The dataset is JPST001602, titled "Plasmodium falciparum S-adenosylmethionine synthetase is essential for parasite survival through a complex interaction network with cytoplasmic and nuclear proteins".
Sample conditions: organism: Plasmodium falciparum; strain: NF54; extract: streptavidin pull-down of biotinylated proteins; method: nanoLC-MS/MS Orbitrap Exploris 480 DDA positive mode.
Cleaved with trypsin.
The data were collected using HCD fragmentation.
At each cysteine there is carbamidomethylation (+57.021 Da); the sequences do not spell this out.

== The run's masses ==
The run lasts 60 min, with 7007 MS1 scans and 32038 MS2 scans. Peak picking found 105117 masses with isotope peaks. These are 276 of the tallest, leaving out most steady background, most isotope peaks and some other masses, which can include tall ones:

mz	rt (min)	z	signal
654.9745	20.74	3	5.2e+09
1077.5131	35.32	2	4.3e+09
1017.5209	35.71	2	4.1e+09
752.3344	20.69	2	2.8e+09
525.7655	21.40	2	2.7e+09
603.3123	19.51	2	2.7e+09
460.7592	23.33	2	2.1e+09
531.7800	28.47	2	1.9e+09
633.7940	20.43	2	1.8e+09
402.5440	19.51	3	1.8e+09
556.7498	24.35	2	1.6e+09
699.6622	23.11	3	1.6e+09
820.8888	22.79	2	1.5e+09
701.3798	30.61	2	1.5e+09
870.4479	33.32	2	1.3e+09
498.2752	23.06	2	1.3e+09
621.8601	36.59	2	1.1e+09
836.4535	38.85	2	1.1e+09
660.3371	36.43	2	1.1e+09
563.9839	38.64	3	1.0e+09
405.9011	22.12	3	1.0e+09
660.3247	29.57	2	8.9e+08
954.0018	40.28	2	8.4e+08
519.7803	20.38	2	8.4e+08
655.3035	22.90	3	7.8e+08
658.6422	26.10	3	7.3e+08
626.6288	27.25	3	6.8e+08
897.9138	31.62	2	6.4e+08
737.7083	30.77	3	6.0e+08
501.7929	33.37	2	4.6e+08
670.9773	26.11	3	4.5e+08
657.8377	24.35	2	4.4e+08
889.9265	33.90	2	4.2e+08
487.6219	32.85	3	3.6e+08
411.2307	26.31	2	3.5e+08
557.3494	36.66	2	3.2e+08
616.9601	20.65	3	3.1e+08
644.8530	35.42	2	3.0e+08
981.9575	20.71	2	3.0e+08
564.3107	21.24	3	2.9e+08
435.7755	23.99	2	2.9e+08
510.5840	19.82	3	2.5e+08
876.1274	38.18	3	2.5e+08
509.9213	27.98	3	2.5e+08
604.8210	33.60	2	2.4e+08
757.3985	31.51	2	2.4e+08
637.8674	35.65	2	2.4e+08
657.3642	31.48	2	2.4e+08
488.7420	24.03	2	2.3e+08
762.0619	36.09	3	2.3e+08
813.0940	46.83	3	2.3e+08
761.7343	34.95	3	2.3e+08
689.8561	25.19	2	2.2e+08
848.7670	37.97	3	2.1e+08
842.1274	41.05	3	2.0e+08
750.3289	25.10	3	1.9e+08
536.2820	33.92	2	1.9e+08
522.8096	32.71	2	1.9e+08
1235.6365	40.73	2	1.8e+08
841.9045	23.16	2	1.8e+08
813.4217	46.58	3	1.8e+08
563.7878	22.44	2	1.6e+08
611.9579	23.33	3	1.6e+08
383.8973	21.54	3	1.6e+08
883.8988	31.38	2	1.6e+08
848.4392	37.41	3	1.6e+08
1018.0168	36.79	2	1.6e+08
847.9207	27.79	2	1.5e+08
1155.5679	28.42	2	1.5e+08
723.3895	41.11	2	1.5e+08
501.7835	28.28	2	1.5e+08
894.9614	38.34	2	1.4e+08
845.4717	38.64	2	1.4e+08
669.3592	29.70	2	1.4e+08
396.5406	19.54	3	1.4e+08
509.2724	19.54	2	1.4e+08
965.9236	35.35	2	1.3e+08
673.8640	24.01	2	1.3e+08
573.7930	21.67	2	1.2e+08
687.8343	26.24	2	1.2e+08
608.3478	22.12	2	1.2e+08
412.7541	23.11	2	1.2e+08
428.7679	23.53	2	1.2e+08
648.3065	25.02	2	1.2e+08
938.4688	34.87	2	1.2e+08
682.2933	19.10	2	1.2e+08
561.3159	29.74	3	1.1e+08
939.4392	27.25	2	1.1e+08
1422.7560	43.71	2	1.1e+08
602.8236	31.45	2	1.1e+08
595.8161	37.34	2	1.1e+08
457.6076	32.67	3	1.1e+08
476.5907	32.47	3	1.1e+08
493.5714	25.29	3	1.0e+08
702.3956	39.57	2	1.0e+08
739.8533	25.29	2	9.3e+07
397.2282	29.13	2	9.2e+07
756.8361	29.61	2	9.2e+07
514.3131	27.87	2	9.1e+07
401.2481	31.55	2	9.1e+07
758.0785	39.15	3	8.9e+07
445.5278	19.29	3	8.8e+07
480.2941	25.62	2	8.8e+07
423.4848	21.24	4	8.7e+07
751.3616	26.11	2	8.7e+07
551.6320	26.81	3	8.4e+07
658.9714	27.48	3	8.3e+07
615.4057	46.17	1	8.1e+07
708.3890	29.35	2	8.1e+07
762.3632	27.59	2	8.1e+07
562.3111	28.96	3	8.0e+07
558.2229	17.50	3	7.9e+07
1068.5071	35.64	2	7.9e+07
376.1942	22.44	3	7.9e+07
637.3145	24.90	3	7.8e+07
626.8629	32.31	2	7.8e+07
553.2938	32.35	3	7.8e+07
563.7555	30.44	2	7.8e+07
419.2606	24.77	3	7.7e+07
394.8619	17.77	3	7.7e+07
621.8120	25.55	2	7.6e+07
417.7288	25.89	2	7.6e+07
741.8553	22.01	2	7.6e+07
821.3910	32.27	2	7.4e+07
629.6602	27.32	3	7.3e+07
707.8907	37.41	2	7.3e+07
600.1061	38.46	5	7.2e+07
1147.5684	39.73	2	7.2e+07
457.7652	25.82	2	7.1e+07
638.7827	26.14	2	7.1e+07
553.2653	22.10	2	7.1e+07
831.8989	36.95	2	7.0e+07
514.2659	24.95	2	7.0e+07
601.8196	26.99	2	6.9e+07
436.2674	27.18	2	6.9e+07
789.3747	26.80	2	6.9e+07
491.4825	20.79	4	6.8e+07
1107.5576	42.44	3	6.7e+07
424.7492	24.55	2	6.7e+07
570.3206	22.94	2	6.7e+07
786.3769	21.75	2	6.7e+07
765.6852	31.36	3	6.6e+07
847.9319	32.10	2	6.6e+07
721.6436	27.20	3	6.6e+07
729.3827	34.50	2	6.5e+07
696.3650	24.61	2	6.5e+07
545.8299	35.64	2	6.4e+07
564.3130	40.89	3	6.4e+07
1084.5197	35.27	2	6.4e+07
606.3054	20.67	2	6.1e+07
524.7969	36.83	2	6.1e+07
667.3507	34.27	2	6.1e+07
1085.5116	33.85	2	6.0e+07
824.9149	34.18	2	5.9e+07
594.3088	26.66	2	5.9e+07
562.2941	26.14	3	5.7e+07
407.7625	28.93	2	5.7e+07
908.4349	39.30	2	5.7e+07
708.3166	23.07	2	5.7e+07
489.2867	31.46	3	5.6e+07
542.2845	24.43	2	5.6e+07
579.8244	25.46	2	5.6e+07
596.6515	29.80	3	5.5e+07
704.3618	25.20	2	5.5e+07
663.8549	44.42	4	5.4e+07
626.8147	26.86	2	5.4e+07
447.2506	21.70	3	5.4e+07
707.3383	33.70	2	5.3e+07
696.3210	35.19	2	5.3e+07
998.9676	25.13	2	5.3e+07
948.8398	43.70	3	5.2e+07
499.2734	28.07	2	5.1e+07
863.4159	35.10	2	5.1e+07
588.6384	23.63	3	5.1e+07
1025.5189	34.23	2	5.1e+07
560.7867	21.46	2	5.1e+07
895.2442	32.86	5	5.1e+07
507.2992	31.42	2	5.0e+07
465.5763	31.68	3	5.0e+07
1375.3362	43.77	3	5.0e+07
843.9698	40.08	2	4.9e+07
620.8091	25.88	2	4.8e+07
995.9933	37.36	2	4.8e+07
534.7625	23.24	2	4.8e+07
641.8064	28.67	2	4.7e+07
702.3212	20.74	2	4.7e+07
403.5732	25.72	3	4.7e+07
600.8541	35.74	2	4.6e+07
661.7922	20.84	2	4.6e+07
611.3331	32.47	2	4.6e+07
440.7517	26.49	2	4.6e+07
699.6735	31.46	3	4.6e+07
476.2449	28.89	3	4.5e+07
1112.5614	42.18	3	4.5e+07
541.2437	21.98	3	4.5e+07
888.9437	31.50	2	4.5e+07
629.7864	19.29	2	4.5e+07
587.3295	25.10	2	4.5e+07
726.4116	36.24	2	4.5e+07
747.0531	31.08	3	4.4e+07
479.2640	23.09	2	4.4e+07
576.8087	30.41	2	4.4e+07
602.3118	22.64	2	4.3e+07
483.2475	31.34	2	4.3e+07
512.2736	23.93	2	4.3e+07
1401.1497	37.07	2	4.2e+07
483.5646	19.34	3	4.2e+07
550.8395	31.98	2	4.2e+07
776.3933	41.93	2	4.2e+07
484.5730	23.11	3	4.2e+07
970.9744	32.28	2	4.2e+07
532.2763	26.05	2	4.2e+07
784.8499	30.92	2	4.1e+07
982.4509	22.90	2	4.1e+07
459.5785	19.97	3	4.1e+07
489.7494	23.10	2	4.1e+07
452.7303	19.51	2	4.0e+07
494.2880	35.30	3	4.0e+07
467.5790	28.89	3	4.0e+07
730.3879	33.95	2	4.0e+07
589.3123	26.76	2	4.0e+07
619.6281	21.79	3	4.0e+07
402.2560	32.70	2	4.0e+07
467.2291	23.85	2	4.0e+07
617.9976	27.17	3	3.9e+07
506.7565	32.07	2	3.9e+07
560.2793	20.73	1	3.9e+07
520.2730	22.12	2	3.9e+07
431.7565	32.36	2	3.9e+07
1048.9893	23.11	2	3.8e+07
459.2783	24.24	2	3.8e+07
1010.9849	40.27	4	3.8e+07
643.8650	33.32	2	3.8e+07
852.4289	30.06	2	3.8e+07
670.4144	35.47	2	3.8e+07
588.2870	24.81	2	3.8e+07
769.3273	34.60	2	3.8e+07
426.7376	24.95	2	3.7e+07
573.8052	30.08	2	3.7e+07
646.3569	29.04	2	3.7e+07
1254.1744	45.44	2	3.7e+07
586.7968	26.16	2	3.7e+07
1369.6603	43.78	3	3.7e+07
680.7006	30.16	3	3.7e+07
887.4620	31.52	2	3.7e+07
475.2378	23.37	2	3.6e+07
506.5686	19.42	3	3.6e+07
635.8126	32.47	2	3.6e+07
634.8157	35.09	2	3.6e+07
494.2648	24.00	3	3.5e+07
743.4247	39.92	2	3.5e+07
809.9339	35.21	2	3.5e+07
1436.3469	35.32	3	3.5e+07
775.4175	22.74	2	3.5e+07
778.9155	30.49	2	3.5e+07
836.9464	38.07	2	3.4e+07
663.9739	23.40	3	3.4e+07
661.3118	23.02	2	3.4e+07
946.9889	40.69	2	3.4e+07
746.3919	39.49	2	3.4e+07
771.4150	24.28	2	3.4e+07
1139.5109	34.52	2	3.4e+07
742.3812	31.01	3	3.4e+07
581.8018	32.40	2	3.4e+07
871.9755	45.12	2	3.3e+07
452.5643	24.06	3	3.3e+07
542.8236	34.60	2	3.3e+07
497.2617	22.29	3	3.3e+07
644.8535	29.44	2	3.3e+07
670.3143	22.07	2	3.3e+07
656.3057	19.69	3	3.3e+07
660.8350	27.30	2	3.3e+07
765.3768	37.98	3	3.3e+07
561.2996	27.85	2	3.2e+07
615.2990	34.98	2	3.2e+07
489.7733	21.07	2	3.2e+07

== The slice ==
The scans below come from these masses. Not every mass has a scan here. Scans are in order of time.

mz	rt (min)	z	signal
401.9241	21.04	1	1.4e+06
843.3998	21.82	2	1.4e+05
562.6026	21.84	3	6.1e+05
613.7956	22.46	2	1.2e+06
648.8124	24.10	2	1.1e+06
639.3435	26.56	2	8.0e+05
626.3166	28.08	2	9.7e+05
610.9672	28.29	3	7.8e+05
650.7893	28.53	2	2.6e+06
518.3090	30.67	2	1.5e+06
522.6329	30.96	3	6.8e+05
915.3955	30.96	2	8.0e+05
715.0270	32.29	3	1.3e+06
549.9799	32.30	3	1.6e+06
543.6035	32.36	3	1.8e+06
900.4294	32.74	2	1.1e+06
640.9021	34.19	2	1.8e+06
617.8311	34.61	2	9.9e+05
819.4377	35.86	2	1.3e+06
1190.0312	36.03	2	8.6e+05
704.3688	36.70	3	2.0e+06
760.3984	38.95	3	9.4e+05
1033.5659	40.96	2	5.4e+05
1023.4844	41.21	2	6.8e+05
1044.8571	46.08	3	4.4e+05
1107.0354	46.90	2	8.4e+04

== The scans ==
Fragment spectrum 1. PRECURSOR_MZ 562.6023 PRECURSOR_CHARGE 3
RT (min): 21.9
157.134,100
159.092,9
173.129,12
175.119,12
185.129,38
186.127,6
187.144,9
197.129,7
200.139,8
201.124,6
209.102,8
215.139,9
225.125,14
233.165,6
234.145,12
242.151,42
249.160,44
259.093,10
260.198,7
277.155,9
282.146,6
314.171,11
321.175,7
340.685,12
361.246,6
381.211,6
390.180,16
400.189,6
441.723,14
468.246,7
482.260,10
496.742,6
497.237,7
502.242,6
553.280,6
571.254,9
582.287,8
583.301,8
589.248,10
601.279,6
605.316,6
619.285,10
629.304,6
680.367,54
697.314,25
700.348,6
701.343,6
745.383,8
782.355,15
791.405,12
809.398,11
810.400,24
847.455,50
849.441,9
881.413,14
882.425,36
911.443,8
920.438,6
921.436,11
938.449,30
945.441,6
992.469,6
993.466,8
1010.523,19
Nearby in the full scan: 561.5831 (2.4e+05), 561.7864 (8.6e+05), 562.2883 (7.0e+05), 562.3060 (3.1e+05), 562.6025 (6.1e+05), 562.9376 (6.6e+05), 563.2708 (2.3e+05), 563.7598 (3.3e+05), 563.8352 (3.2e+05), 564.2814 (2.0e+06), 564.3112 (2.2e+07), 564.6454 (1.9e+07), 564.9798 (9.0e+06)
What each peak is:
m/z 697.314: y6
m/z 810.400: y7
m/z 234.145: y2
m/z 589.248: b5
m/z 582.287: y5
m/z 911.443: y8
m/z 321.175: y3
m/z 468.246: y4
Suggested sequence: TKDEDVSTLDNFSSK
Reliability: strong, 90%

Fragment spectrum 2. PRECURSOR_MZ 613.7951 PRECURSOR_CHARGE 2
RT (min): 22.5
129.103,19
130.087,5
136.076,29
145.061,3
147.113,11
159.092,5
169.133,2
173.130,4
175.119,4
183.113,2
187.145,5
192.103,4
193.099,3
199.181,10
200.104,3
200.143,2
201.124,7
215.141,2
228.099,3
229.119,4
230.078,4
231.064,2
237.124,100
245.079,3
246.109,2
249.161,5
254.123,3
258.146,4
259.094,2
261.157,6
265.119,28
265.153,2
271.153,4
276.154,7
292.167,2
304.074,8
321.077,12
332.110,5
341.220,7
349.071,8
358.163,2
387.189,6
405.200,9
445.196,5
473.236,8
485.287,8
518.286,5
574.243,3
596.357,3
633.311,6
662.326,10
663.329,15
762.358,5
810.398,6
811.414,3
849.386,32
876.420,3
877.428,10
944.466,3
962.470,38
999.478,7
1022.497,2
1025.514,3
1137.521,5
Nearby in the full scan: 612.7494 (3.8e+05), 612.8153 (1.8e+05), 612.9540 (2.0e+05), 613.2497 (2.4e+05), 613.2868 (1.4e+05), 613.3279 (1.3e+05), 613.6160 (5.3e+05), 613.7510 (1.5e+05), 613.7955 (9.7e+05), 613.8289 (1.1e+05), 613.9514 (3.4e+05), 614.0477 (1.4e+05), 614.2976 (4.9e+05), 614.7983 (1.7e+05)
What each peak is:
m/z 237.124: a2
m/z 962.470: y8
m/z 849.386: y7
m/z 136.076: immonium Y
m/z 265.119: b2
m/z 129.103: y1-H2O
m/z 147.113: y1
m/z 405.200: y3
m/z 201.124: internal-LS
m/z 276.154: y2
m/z 633.311: y5
m/z 387.189: y3-H2O
m/z 130.087: y1-NH3
m/z 445.196: internal-LSED
m/z 518.286: y4
m/z 332.110: internal-SED
m/z 762.358: y6
m/z 258.146: y2-H2O
m/z 173.130: internal-LS-CO
m/z 229.119: internal-DI
m/z 245.079: internal-ED
m/z 944.466: y8-H2O
m/z 358.163: internal-EDI
m/z 259.094: internal-EE
m/z 183.113: internal-LS-H2O
Suggested sequence: TYLSEDIEEK
Reliability: very strong, 99%

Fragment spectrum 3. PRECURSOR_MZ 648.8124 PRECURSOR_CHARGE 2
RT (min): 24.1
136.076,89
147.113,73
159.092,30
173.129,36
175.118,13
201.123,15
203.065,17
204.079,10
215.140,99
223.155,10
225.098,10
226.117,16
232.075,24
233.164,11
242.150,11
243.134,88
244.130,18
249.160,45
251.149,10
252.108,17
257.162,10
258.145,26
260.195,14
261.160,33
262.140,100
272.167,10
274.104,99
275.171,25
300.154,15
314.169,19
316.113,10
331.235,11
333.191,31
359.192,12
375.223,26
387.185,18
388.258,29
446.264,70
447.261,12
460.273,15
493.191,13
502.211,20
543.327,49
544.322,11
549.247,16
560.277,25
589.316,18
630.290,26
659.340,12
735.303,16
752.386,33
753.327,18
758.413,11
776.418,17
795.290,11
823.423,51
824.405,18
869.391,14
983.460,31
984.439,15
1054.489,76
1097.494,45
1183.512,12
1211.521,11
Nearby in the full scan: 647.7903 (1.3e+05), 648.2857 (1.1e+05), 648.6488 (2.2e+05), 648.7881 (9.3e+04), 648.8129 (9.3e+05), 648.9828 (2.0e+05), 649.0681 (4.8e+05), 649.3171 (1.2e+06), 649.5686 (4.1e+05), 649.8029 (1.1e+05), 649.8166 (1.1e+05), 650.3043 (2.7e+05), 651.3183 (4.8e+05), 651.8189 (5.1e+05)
What each peak is:
m/z 215.140: a2
m/z 136.076: immonium Y
m/z 243.134: b2
m/z 1054.489: y9
m/z 147.113: y1
m/z 823.423: y7
m/z 752.386: y6
m/z 983.460: y8
m/z 314.169: b3
m/z 589.316: y5
m/z 460.273: y4
m/z 260.195: y2
m/z 493.191: internal-AYEE
m/z 1183.512: y10
m/z 331.235: y3
Suggested sequence: LEACAYEEAIK
Reliability: very strong, 99%

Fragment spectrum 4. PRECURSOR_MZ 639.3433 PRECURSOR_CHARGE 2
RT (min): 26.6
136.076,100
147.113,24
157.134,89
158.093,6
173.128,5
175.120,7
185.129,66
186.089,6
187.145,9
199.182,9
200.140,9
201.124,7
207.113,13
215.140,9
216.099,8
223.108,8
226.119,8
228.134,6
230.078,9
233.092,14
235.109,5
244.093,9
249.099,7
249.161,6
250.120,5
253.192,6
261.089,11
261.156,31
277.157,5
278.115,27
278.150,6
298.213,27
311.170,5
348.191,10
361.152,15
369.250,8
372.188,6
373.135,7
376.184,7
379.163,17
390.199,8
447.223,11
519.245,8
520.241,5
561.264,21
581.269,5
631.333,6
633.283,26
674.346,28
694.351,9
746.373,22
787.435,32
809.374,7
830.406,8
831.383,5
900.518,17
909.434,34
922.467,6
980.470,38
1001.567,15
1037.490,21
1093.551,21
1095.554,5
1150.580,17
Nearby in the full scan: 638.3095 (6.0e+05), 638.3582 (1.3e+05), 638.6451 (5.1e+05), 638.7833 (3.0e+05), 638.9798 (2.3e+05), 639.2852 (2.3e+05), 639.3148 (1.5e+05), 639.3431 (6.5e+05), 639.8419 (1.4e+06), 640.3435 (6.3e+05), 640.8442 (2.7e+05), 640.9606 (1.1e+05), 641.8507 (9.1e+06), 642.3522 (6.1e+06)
What each peak is:
m/z 136.076: immonium Y
m/z 157.134: a2
m/z 185.129: b2
m/z 980.470: y8
m/z 909.434: y7
m/z 261.156: y2
m/z 298.213: b3
m/z 633.283: y5
m/z 147.113: y1
m/z 746.373: y6
m/z 1093.551: y9
m/z 207.113: internal-AY-CO
m/z 348.191: internal-IAY
m/z 244.093: internal-NE
m/z 200.140: internal-IN-CO
m/z 216.099: internal-NE-CO
m/z 519.245: y4
m/z 369.250: b4
m/z 390.199: y3
m/z 373.135: internal-NEE
m/z 228.134: internal-IN
m/z 249.161: internal-YI-CO
m/z 372.188: y3-H2O
m/z 235.109: internal-AY
m/z 520.241: internal-YINE
m/z 277.157: internal-YI
Suggested sequence: AIIAYINEENK
Reliability: very strong, 99%

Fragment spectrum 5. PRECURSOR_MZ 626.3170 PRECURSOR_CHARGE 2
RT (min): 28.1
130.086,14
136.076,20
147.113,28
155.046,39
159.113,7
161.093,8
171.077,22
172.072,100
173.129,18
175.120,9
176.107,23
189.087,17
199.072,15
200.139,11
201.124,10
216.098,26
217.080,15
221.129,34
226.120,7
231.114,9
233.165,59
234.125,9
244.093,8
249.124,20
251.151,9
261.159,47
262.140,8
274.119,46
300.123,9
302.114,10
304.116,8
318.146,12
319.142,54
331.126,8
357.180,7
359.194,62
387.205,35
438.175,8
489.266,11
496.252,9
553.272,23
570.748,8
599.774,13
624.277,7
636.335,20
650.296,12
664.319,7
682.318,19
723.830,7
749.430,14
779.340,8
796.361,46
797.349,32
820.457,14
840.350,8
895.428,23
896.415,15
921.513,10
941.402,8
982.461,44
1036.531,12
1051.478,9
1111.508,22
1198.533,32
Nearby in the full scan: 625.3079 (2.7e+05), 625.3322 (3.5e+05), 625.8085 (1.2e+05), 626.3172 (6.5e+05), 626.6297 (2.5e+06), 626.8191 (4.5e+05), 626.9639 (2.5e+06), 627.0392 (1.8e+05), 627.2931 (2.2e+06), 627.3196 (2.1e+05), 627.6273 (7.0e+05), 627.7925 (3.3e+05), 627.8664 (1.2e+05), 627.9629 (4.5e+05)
What each peak is:
m/z 261.159: y2
m/z 147.113: y1
m/z 216.098: b2
m/z 636.335: y5
m/z 199.072: b2-NH3
m/z 820.457: y7
m/z 749.430: y6
m/z 130.086: y1-NH3
m/z 1036.531: y9
m/z 489.266: y4
m/z 921.513: y8
m/z 331.126: b3
Suggested sequence: TNDTAIFDINK
Reliability: very strong, 99%

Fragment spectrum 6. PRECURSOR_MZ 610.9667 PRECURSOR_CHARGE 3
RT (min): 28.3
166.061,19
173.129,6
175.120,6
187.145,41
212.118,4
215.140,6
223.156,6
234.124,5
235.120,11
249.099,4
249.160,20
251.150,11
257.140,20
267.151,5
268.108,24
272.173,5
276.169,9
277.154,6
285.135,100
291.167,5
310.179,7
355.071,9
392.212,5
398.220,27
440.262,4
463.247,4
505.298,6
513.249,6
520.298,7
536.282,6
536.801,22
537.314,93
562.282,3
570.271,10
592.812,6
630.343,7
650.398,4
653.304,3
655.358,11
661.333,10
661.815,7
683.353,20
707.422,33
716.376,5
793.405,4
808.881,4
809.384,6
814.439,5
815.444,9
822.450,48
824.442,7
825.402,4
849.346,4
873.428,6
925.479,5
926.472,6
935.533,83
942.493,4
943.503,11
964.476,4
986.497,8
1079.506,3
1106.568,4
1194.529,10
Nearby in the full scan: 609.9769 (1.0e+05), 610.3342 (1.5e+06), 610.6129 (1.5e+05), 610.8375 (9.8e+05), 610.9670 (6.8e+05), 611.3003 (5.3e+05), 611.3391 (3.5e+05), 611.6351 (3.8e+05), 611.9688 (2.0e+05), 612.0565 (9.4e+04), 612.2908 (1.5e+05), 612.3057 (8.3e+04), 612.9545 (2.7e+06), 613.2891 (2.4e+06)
What each peak is:
m/z 661.333: b5
m/z 505.298: y5
m/z 392.212: y4
m/z 291.167: y3
Suggested sequence: IRFDEYCDNIITSGK
Reliability: strong, 90%
Probable second peptide in the scan: FHLDGIPPAPR/2 at m/z 610.34, with y1 175.120, y2 272.173, b2 285.135, b3 398.220, y4 440.262, b4 513.249, y5 537.314, b5 570.271, y6 650.398, b6 683.353, y7 707.422, y8 822.450, y9 935.533

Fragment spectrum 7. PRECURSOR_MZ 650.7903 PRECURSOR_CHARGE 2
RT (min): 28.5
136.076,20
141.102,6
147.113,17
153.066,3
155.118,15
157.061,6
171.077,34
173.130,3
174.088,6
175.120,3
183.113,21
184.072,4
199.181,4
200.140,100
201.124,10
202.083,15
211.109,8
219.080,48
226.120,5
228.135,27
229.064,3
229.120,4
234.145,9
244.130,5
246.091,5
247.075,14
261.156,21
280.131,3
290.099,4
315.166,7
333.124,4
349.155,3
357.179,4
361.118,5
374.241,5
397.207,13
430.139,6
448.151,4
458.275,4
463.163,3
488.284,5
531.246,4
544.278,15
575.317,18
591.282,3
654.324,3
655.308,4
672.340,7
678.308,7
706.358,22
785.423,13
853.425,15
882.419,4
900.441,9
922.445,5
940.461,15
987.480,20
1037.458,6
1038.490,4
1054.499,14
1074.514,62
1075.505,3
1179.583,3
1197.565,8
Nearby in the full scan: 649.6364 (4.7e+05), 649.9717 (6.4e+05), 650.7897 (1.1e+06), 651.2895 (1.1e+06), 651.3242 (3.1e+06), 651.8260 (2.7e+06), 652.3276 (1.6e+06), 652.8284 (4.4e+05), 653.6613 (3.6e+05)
What each peak is:
m/z 219.080: a2
m/z 706.358: y6
m/z 261.156: y2
m/z 575.317: y5
m/z 147.113: y1
m/z 940.461: y8
m/z 853.425: y7
m/z 1054.499: y9
m/z 247.075: b2
m/z 430.139: b4-H2O
m/z 361.118: b3
m/z 488.284: y4
m/z 922.445: y8-H2O
m/z 374.241: y3
m/z 244.130: y2-NH3
m/z 333.124: a3
m/z 448.151: b4
m/z 229.064: b2-H2O
Suggested sequence: DMNSFMSNINK
Reliability: very strong, 99%
Probable second peptide in the scan: NLSSDLQFYSK/2 at m/z 651.32, with b2 228.135, y2 234.145, b3 315.166, y3 397.207, y4 544.278, y5 672.340, y6 785.423, y8 987.480, y9 1074.514

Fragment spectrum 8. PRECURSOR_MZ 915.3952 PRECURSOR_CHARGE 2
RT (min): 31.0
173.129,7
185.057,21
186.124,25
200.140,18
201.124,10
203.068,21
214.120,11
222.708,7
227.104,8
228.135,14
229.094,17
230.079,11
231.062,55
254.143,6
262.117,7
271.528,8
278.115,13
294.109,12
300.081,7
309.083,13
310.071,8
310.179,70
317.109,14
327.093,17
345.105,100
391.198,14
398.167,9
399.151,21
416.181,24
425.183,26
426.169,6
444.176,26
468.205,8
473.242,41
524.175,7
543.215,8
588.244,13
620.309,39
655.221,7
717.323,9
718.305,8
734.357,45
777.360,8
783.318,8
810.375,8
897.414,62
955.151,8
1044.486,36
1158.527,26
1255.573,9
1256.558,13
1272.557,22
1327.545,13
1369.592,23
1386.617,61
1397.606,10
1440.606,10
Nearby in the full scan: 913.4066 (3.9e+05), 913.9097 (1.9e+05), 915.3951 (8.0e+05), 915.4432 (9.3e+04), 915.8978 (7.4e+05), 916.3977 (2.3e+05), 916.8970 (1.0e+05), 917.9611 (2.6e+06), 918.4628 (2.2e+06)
What each peak is:
m/z 345.105: b3
m/z 310.179: y2
m/z 897.414: y6
m/z 1386.617: y10
m/z 231.062: b2
m/z 734.357: y5
m/z 473.242: y3
m/z 620.309: y4
m/z 1044.486: y7
m/z 444.176: b4
m/z 425.183: internal-NFY
m/z 1158.527: y8
m/z 186.124: internal-NV-CO
m/z 416.181: a4
m/z 1369.592: y10-NH3
m/z 1272.557: y9
m/z 203.068: a2
m/z 327.093: b3-H2O
m/z 229.094: internal-NN
m/z 317.109: a3
m/z 278.115: internal-YN
m/z 588.244: internal-YNFY
m/z 230.079: internal-DN
m/z 214.120: internal-NV
m/z 717.323: y5-NH3
m/z 426.169: b4-H2O
Suggested sequence: DDNVNNNFYNFYYK
Reliability: very strong, 99%

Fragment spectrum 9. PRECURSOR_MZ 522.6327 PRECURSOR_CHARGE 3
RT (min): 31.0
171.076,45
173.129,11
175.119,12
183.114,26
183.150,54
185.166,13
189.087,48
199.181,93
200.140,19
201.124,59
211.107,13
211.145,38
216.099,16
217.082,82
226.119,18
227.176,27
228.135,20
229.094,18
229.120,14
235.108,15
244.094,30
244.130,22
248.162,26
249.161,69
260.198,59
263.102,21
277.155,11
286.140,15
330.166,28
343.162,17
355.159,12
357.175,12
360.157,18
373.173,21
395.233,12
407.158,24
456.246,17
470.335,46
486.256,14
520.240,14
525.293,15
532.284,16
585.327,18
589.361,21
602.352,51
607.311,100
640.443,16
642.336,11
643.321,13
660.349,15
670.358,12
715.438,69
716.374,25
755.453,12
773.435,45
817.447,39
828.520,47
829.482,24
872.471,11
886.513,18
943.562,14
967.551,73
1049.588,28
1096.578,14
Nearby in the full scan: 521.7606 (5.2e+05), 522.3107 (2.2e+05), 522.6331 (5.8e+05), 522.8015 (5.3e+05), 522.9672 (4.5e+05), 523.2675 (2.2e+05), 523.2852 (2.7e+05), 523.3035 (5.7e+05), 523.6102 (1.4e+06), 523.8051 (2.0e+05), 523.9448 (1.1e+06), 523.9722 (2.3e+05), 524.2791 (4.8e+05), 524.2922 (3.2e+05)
What each peak is:
m/z 199.181: a2
m/z 967.551: y9
m/z 260.198: y2
m/z 470.335: y4
m/z 227.176: b2
m/z 640.443: y6
m/z 1096.578: y10
m/z 755.453: y7
m/z 670.358: y12^2+
Suggested sequence: LLDKEPDDGLPLIK
Reliability: very strong, 99%

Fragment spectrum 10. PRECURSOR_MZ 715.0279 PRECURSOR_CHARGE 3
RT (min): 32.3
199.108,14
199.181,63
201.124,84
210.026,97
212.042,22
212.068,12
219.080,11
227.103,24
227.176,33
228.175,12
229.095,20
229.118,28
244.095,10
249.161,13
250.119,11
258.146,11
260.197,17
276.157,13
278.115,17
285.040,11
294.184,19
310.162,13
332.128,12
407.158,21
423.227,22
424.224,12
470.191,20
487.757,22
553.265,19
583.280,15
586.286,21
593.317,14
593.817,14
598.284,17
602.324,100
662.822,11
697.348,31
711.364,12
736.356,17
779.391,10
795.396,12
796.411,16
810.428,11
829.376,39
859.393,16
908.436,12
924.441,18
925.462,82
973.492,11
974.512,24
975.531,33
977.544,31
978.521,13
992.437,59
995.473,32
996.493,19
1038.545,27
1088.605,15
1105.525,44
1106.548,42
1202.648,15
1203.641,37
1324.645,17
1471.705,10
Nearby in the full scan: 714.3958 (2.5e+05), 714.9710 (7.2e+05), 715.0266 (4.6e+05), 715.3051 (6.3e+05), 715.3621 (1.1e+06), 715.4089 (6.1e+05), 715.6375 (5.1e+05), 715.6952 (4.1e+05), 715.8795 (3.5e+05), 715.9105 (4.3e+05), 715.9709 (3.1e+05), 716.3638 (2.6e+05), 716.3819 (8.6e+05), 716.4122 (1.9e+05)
What each peak is:
m/z 201.124: a2
m/z 925.462: b8
m/z 992.437: y7
m/z 1105.525: y8
m/z 829.376: y6
m/z 229.118: b2
m/z 1038.545: b9
m/z 423.227: y3
m/z 407.158: internal-YNE
m/z 586.286: y4
m/z 470.191: internal-PENE
m/z 553.265: y8^2+
m/z 796.411: b7
m/z 276.157: y2
m/z 908.436: y14^2+
m/z 258.146: y2-H2O
m/z 779.391: b13^2+
Suggested sequence: DIVKPENEILYNEYFEK
Reliability: very strong, 99%

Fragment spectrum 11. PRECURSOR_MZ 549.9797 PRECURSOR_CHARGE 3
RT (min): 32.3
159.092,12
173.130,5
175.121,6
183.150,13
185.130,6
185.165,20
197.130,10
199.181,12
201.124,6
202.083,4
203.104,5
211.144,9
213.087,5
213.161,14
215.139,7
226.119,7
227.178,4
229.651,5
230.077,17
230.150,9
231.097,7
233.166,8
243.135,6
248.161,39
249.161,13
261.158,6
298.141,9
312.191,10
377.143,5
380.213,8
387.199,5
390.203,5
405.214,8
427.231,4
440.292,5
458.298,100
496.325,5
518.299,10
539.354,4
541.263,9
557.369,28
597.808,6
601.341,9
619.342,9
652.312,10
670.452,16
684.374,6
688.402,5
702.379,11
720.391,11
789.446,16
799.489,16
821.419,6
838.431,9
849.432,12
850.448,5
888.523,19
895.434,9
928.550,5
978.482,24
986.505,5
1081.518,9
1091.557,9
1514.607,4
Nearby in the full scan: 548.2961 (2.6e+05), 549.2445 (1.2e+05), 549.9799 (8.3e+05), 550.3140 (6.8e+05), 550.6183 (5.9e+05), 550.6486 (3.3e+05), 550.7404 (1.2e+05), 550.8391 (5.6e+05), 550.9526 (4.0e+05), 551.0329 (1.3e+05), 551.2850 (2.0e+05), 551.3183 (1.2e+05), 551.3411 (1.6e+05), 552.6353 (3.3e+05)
What each peak is:
m/z 458.298: y4
m/z 248.161: y2
m/z 557.369: y5
m/z 978.482: b8
m/z 185.165: internal-IV-CO
m/z 799.489: y7
m/z 670.452: y6
m/z 213.161: internal-IV
m/z 183.150: internal-PI-CO
m/z 849.432: b7
m/z 702.379: b6-H2O
m/z 720.391: b6
m/z 518.299: b4
m/z 312.191: internal-PIT
m/z 197.130: internal-VP
m/z 1091.557: b9
m/z 230.150: y2-H2O
m/z 619.342: b5
m/z 601.341: b5-H2O
m/z 211.144: internal-PI
m/z 405.214: b3
m/z 215.139: internal-LT
m/z 231.097: internal-TE
m/z 243.135: internal-EL
m/z 440.292: y4-H2O
m/z 229.651: y4^2+
m/z 387.199: b3-H2O
m/z 213.087: internal-TE-H2O
m/z 203.104: internal-TT
m/z 390.203: internal-FEL
m/z 928.550: y8
m/z 539.354: y5-H2O
Suggested sequence: KFELTTEEIVPITK
Reliability: very strong, 99%

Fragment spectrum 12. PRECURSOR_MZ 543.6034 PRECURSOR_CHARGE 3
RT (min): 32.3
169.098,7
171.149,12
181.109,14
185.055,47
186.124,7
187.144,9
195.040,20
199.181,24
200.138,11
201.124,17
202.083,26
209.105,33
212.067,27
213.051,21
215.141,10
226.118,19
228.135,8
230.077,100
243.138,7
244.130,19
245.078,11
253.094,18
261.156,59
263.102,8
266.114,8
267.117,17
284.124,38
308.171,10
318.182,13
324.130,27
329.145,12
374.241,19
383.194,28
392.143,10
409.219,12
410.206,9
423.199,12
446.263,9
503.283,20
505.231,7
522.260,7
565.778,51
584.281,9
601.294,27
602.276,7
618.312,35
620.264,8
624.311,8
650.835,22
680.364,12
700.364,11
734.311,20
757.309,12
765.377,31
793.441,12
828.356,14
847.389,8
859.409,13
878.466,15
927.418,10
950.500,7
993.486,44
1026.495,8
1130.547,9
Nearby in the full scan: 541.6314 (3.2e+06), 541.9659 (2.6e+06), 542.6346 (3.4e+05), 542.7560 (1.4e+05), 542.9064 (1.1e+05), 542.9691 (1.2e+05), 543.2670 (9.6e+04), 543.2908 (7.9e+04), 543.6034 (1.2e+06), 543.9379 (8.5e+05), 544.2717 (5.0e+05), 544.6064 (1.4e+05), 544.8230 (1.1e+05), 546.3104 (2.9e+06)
What each peak is:
m/z 230.077: b2
m/z 261.156: y2
m/z 565.778: y9^2+
m/z 993.486: y8
m/z 618.312: y5
m/z 209.105: internal-AH
m/z 765.377: y6
m/z 383.194: y6^2+
m/z 601.294: y10^2+
m/z 212.067: b2-H2O
m/z 324.130: internal-AHD
m/z 202.083: a2
m/z 650.835: y11^2+
m/z 213.051: b2-NH3
m/z 734.311: b7-NH3
m/z 503.283: y4
m/z 374.241: y3
m/z 244.130: y2-NH3
m/z 253.094: internal-HD
m/z 878.466: y7
m/z 181.109: internal-AH-CO
m/z 329.145: b3
m/z 423.199: internal-VAHD
m/z 700.364: y12^2+
m/z 245.078: internal-DE
m/z 200.138: internal-IN-CO
m/z 308.171: internal-VAH
m/z 392.143: internal-FDE
m/z 1130.547: y9
m/z 410.206: b4-H2O
m/z 847.389: b8-NH3
m/z 228.135: internal-IN
m/z 263.102: internal-FD
m/z 505.231: internal-IFDE
m/z 243.138: y4-H2O^2+
Suggested sequence: DNVVAHDIFDEINK
Reliability: very strong, 99%

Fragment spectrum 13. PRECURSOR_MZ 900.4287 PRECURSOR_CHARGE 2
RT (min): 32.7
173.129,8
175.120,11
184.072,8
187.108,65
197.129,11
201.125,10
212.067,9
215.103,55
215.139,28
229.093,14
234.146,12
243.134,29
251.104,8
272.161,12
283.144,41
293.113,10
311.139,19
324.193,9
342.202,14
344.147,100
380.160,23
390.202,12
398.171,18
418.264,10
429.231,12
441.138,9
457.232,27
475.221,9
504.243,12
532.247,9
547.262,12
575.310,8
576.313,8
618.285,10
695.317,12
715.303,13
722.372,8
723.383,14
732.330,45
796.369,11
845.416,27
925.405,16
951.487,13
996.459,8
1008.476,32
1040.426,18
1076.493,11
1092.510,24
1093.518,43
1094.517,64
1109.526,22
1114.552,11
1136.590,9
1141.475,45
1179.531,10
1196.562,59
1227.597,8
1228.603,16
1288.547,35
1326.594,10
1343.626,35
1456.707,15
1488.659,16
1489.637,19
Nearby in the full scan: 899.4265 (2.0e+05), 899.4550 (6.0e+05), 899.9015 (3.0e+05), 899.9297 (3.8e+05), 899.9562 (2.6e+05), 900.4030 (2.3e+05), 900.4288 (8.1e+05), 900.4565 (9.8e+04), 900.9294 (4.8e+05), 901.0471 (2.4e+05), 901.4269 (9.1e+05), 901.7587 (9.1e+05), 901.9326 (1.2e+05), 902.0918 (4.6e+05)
What each peak is:
m/z 344.147: b3
m/z 187.108: a2
m/z 1196.562: y10
m/z 215.103: b2
m/z 732.330: y6
m/z 1343.626: y11
m/z 1008.476: y8
m/z 243.134: internal-EL
m/z 215.139: internal-EL-CO
m/z 845.416: y7
m/z 457.232: b4
m/z 1092.510: y9-NH3
m/z 1109.526: y9
m/z 1456.707: y12
m/z 342.202: internal-VEL
m/z 229.093: internal-NN
m/z 715.303: y6-NH3
m/z 504.243: y4
m/z 390.202: y3
m/z 1326.594: y11-NH3
m/z 618.285: y5
m/z 1179.531: y10-NH3
m/z 324.193: internal-VEL-H2O
Suggested sequence: DVELFSTYINNNNEK
Reliability: very strong, 99%

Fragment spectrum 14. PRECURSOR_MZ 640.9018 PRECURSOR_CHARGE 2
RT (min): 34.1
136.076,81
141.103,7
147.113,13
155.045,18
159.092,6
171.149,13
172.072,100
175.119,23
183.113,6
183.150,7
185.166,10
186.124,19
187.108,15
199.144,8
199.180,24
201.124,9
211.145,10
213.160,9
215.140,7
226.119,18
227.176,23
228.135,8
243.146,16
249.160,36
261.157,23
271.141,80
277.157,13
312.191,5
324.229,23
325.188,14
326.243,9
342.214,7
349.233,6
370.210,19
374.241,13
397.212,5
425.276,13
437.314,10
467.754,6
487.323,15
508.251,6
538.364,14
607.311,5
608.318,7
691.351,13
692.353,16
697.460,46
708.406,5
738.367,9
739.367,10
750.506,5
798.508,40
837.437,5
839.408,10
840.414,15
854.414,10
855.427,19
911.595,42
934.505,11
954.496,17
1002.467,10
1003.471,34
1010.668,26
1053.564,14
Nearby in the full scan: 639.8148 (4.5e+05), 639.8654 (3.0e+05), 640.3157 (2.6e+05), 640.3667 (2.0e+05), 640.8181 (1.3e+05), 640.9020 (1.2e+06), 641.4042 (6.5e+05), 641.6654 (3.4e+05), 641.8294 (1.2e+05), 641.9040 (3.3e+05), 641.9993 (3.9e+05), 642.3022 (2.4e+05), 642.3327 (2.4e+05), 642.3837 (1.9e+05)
What each peak is:
m/z 172.072: b2
m/z 271.141: b3
m/z 697.460: y6
m/z 911.595: y8
m/z 798.508: y7
m/z 1010.668: y9
m/z 199.180: internal-IL-CO
m/z 261.157: y2
m/z 324.229: internal-PIL
m/z 227.176: internal-IL
m/z 370.210: b4
m/z 155.045: b2-NH3
m/z 243.146: a3
m/z 487.323: y4
m/z 374.241: y3
m/z 147.113: y1
m/z 171.149: internal-VV-CO
m/z 425.276: internal-ITPI
m/z 437.314: internal-PILI
m/z 211.145: internal-PI
m/z 185.166: internal-VI-CO
m/z 213.160: internal-VI
m/z 228.135: internal-IN
m/z 199.144: internal-VV
m/z 342.214: a4
m/z 183.150: internal-PI-CO
m/z 215.140: internal-IT
m/z 349.233: y6^2+
m/z 312.191: internal-ITP
Suggested sequence: GNVVITPILINK
Reliability: very strong, 99%

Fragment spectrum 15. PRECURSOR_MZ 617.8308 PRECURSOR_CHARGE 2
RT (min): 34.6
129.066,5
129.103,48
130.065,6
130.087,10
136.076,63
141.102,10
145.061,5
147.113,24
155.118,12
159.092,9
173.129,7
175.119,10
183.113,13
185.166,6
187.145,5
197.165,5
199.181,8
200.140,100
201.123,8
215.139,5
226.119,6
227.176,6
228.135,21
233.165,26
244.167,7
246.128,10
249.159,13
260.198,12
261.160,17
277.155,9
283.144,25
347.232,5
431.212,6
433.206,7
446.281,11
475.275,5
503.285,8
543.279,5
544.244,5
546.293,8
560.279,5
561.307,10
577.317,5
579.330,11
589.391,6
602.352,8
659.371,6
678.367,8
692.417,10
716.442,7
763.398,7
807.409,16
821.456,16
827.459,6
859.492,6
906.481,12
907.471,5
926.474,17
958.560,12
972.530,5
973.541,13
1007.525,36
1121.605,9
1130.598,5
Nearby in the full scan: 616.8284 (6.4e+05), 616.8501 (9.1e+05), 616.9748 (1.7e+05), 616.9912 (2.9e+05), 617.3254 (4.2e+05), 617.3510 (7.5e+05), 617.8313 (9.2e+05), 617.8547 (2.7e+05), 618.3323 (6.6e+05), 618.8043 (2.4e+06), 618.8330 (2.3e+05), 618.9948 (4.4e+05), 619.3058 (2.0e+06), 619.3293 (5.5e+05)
What each peak is:
m/z 200.140: a2
m/z 129.103: y1-H2O
m/z 1007.525: y8
m/z 147.113: y1
m/z 228.135: b2
m/z 807.409: y6
m/z 260.198: y2
m/z 906.481: y7
m/z 446.281: y3
m/z 130.087: y1-NH3
m/z 159.092: immonium W
m/z 678.367: y5
m/z 431.212: internal-MWL
m/z 577.317: y4
Suggested sequence: NITVETMWLK
Reliability: very strong, 99%

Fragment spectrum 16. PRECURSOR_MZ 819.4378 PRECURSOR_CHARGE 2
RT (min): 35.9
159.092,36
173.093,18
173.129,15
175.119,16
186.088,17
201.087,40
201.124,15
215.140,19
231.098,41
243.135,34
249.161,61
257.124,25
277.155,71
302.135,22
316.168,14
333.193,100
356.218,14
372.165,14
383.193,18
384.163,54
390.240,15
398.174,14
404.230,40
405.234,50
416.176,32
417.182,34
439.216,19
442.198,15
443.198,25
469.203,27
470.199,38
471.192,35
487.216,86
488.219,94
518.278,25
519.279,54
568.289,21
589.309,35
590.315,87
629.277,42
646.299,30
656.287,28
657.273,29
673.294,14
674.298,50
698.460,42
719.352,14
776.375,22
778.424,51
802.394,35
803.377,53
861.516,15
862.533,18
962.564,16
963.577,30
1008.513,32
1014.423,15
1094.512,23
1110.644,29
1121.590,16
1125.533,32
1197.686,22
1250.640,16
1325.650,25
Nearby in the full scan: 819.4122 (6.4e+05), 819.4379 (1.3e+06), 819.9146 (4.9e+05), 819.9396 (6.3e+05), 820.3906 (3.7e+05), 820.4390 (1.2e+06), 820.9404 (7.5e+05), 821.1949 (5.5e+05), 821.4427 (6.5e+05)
What each peak is:
m/z 590.315: y10-NH3^2+
m/z 698.460: y6
m/z 962.564: y8
m/z 175.119: y1
m/z 442.198: b4
m/z 861.516: y7
Suggested sequence: VNNNSFTYPSILLR
Reliability: strong, 90%

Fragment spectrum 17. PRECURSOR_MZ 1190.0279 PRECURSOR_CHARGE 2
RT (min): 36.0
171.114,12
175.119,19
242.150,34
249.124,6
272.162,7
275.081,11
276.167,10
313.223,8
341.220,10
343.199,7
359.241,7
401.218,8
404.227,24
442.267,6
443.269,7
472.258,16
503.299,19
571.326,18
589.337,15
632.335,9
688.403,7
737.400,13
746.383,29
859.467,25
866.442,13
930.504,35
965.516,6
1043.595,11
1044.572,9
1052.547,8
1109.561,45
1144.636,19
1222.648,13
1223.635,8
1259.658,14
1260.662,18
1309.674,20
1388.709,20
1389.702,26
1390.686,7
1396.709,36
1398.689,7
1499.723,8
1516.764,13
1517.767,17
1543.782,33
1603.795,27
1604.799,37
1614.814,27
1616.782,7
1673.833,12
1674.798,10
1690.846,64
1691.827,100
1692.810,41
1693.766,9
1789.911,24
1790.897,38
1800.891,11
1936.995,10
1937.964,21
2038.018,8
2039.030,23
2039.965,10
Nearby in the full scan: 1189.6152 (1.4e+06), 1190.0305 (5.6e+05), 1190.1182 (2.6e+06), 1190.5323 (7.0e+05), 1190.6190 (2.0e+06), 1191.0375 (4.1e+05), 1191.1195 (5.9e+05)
What each peak is:
m/z 1109.561: y10
m/z 1396.709: y13
m/z 1543.782: y14
m/z 1614.814: y15
m/z 1309.674: y12
m/z 175.119: y1
m/z 737.400: y6
m/z 1222.648: y11
m/z 866.442: y7
m/z 275.081: b2
m/z 1800.891: y16
m/z 1052.547: y9
m/z 359.241: y3
m/z 965.516: y8
Suggested sequence: NCGSCWAFSSIGSVESQYAIR
Reliability: very strong, 99%

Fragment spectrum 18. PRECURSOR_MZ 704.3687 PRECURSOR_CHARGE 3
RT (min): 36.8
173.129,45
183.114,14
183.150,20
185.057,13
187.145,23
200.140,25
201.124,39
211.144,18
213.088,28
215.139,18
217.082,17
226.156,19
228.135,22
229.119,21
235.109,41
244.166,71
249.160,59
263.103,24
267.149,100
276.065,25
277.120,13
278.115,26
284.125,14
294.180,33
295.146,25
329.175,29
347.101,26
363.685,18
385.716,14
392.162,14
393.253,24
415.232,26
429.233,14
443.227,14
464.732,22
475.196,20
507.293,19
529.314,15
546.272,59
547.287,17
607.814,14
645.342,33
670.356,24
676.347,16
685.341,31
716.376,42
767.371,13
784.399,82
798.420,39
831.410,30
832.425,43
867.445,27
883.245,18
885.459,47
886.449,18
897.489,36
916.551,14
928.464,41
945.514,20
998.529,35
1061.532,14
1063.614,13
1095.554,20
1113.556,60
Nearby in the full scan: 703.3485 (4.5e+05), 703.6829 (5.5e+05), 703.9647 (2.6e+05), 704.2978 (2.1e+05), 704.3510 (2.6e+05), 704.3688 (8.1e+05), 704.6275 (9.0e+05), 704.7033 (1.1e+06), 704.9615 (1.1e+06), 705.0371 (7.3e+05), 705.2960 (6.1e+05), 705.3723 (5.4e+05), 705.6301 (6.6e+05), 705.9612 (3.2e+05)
What each peak is:
m/z 784.399: y6
m/z 1113.556: b10
m/z 885.459: b8
m/z 798.420: b7
m/z 897.489: y7
m/z 998.529: b9
m/z 294.180: y2
m/z 685.341: b6
m/z 867.445: b8-H2O
m/z 278.115: b5-NH3^2+
m/z 347.101: b3
m/z 276.065: b2
m/z 670.356: y5
m/z 393.253: y3
m/z 475.196: b4
m/z 1095.554: b10-H2O
m/z 507.293: y4
m/z 443.227: b8^2+
m/z 607.814: b11^2+
m/z 429.233: internal-ISID
m/z 767.371: y6-NH3
Suggested sequence: CDAKPIISIDTINYNVFK
Reliability: very strong, 99%

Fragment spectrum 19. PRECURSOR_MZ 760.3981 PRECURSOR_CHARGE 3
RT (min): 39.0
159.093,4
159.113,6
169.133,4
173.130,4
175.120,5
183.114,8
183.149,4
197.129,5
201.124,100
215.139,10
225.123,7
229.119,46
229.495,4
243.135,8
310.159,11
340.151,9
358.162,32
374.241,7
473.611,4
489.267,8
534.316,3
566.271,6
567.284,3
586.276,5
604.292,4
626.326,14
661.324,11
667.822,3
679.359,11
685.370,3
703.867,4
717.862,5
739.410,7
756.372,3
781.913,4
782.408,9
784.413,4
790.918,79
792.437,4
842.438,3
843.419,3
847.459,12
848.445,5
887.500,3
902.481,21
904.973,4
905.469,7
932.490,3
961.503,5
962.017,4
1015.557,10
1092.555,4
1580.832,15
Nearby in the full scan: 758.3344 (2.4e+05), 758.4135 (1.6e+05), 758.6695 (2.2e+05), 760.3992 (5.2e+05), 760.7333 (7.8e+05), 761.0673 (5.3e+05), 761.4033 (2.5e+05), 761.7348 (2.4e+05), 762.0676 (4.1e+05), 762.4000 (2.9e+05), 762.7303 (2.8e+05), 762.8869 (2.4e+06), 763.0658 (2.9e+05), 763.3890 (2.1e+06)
What each peak is:
m/z 201.124: a2
m/z 790.918: y11^2+
m/z 229.119: b2
m/z 358.162: b3
m/z 902.481: y7
m/z 1580.832: y11
m/z 626.326: y5
m/z 847.459: y12^2+
m/z 679.359: internal-IPNK(bio)
m/z 215.139: internal-LE-CO
m/z 1015.557: y8
m/z 782.408: y11-NH3^2+
m/z 340.151: b3-H2O
m/z 489.267: y4
m/z 243.135: internal-LE
m/z 739.410: y6
m/z 374.241: y3
m/z 905.469: y13^2+ iso1
m/z 225.123: internal-LE-H2O
m/z 586.276: b5
m/z 781.913: y11-H2O^2+
m/z 904.973: y13^2+
m/z 685.370: y9^2+
Suggested sequence: DLELDIPNK(bio)IYIHDNLK
Reliability: strong, 90%

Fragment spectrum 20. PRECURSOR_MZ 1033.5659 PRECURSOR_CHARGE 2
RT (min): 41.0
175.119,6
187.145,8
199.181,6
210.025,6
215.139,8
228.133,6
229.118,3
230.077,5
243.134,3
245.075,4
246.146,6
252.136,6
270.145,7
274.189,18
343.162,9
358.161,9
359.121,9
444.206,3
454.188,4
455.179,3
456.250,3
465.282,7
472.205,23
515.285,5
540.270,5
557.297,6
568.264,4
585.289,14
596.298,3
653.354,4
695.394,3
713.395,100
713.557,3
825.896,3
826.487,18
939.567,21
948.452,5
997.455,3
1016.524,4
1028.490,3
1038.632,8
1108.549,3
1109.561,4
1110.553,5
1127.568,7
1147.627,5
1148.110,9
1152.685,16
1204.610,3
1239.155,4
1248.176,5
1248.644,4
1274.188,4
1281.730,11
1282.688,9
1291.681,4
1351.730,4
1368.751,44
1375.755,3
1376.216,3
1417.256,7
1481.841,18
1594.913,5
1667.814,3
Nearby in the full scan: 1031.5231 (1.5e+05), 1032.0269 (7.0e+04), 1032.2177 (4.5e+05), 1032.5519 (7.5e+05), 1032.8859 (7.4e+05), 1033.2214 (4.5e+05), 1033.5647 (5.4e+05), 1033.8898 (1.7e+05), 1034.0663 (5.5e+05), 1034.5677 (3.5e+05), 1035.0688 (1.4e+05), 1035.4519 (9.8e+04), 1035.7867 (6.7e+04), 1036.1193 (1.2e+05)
What each peak is:
m/z 713.395: y6
m/z 1368.751: y12
m/z 472.205: b4
m/z 939.567: y8
m/z 826.487: y7
m/z 274.189: y2
m/z 1481.841: y13
m/z 1152.685: y10
m/z 585.289: b5
m/z 1281.730: y11
m/z 343.162: b3
m/z 359.121: internal-NDE
m/z 358.161: internal-DEL
m/z 215.139: internal-EL-CO
m/z 1038.632: y9
m/z 1127.568: b10
m/z 175.119: y1
m/z 557.297: a5
m/z 228.133: b2
m/z 230.077: internal-ND
m/z 1594.913: y14
m/z 454.188: b4-H2O
m/z 1351.730: y12-NH3
m/z 1109.561: b10-H2O
m/z 568.264: b5-NH3
m/z 243.134: internal-EL
m/z 456.250: internal-ENVL
m/z 695.394: y6-H2O
m/z 455.179: b4-NH3
m/z 1028.490: b9
Suggested sequence: INDELISENVLIPLNDVR
Reliability: very strong, 99%

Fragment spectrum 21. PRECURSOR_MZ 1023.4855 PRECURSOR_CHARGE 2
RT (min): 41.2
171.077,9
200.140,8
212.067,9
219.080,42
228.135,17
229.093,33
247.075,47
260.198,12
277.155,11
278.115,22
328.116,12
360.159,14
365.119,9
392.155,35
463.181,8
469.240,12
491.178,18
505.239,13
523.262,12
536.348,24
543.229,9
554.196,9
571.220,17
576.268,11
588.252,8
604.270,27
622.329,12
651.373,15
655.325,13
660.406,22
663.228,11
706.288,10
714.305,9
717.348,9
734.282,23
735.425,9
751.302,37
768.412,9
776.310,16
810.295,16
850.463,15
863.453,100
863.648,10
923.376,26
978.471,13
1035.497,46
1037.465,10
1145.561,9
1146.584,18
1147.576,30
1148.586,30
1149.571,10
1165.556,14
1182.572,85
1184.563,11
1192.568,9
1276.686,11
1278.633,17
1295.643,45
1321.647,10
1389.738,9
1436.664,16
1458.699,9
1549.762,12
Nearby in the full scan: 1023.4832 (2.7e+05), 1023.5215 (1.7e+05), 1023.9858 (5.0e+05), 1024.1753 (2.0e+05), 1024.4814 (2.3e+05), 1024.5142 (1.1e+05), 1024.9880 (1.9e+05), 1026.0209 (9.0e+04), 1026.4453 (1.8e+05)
What each peak is:
m/z 863.453: y7
m/z 1182.572: y10
m/z 247.075: b2
m/z 1035.497: y9
m/z 1295.643: y11
m/z 219.080: a2
m/z 751.302: b6
m/z 392.155: internal-NNY
m/z 229.093: internal-NN
m/z 536.348: y4
m/z 734.282: b6-NH3
m/z 278.115: internal-NY
m/z 491.178: internal-PDDY
m/z 571.220: b5-NH3
m/z 228.135: internal-IN
m/z 1278.633: y11-NH3
m/z 651.373: y5
m/z 1165.556: y10-NH3
m/z 360.159: b3
m/z 505.239: internal-INNY
m/z 978.471: y8
m/z 328.116: internal-DPD
m/z 260.198: y2
m/z 277.155: internal-YI
m/z 717.348: internal-PDDYII
m/z 1458.699: y12
m/z 200.140: internal-IN-CO
m/z 588.252: b5
Suggested sequence: DMINNYIFGDPDDYIIK
Reliability: very strong, 99%

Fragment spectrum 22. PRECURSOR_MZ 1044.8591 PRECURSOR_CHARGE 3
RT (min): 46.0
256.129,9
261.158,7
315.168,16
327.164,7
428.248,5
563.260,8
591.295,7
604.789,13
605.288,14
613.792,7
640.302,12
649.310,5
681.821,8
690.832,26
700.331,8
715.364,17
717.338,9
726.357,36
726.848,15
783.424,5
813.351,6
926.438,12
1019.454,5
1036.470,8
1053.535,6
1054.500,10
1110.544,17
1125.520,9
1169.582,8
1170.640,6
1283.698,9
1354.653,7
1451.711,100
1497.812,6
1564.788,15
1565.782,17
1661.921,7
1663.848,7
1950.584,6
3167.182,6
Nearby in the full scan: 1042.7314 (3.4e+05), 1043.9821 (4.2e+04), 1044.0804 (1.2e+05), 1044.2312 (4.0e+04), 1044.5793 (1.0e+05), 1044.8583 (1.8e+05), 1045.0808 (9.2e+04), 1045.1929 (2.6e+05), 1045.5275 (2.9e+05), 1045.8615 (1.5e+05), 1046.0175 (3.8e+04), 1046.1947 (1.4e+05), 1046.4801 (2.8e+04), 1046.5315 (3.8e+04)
What each peak is:
m/z 1451.711: y12
m/z 726.357: y12^2+
m/z 690.832: b12-H2O^2+
m/z 1565.782: y13 iso1
m/z 1110.544: y9
m/z 726.848: b13-NH3^2+
m/z 1564.788: y13
m/z 605.288: b10-H2O^2+ iso1
m/z 604.789: b10-H2O^2+
m/z 640.302: b11-H2O^2+
m/z 926.438: b7
m/z 1054.500: b8
m/z 1125.520: b9
m/z 1036.470: b8-H2O
m/z 563.260: b9^2+
m/z 613.792: b10^2+
m/z 1663.848: y14
m/z 1354.653: y11
m/z 591.295: y5
m/z 813.351: b6
m/z 649.310: b11^2+
Suggested sequence: ENYKDYIQATATAVLPMLNYELSDEIK
Reliability: strong, 90%

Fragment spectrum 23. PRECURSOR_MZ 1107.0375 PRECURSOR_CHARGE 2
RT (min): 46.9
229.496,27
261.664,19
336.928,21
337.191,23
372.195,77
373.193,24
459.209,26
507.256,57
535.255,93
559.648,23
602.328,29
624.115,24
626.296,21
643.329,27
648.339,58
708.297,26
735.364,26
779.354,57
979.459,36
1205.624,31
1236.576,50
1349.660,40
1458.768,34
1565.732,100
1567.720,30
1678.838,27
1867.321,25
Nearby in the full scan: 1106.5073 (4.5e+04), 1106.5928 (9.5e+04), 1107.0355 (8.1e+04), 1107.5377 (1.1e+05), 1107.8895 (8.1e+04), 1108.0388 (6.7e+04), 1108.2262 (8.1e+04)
What each peak is:
m/z 1565.732: y13
m/z 535.255: b4
m/z 372.195: b3
m/z 648.339: b5
m/z 779.354: y6
m/z 1236.576: y10
m/z 1349.660: y11
m/z 979.459: y8
m/z 1678.838: y14
m/z 735.364: b6
m/z 459.209: internal-SELE
Suggested sequence: (pyro)-QLFYISELEQSIACYHTK
Reliability: strong, 90%

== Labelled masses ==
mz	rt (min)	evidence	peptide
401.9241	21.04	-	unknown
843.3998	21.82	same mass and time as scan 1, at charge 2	TKDEDVSTLDNFSSK
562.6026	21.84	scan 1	TKDEDVSTLDNFSSK
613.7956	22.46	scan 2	TYLSEDIEEK
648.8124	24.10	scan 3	LEACAYEEAIK
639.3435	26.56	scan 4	AIIAYINEENK
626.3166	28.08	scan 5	TNDTAIFDINK
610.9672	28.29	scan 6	IRFDEYCDNIITSGK
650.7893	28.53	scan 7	DMNSFMSNINK
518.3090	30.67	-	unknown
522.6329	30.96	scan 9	LLDKEPDDGLPLIK
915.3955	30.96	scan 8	DDNVNNNFYNFYYK
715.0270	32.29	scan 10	DIVKPENEILYNEYFEK
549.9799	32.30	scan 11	KFELTTEEIVPITK
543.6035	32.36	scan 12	DNVVAHDIFDEINK
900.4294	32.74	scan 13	DVELFSTYINNNNEK
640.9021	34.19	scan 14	GNVVITPILINK
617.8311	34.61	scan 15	NITVETMWLK
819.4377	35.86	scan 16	VNNNSFTYPSILLR
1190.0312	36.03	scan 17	NCGSCWAFSSIGSVESQYAIR
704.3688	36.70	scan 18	CDAKPIISIDTINYNVFK
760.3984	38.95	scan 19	DLELDIPNK(bio)IYIHDNLK
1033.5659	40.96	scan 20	INDELISENVLIPLNDVR
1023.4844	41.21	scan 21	DMINNYIFGDPDDYIIK
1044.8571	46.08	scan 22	ENYKDYIQATATAVLPMLNYELSDEIK
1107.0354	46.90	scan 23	(pyro)-QLFYISELEQSIACYHTK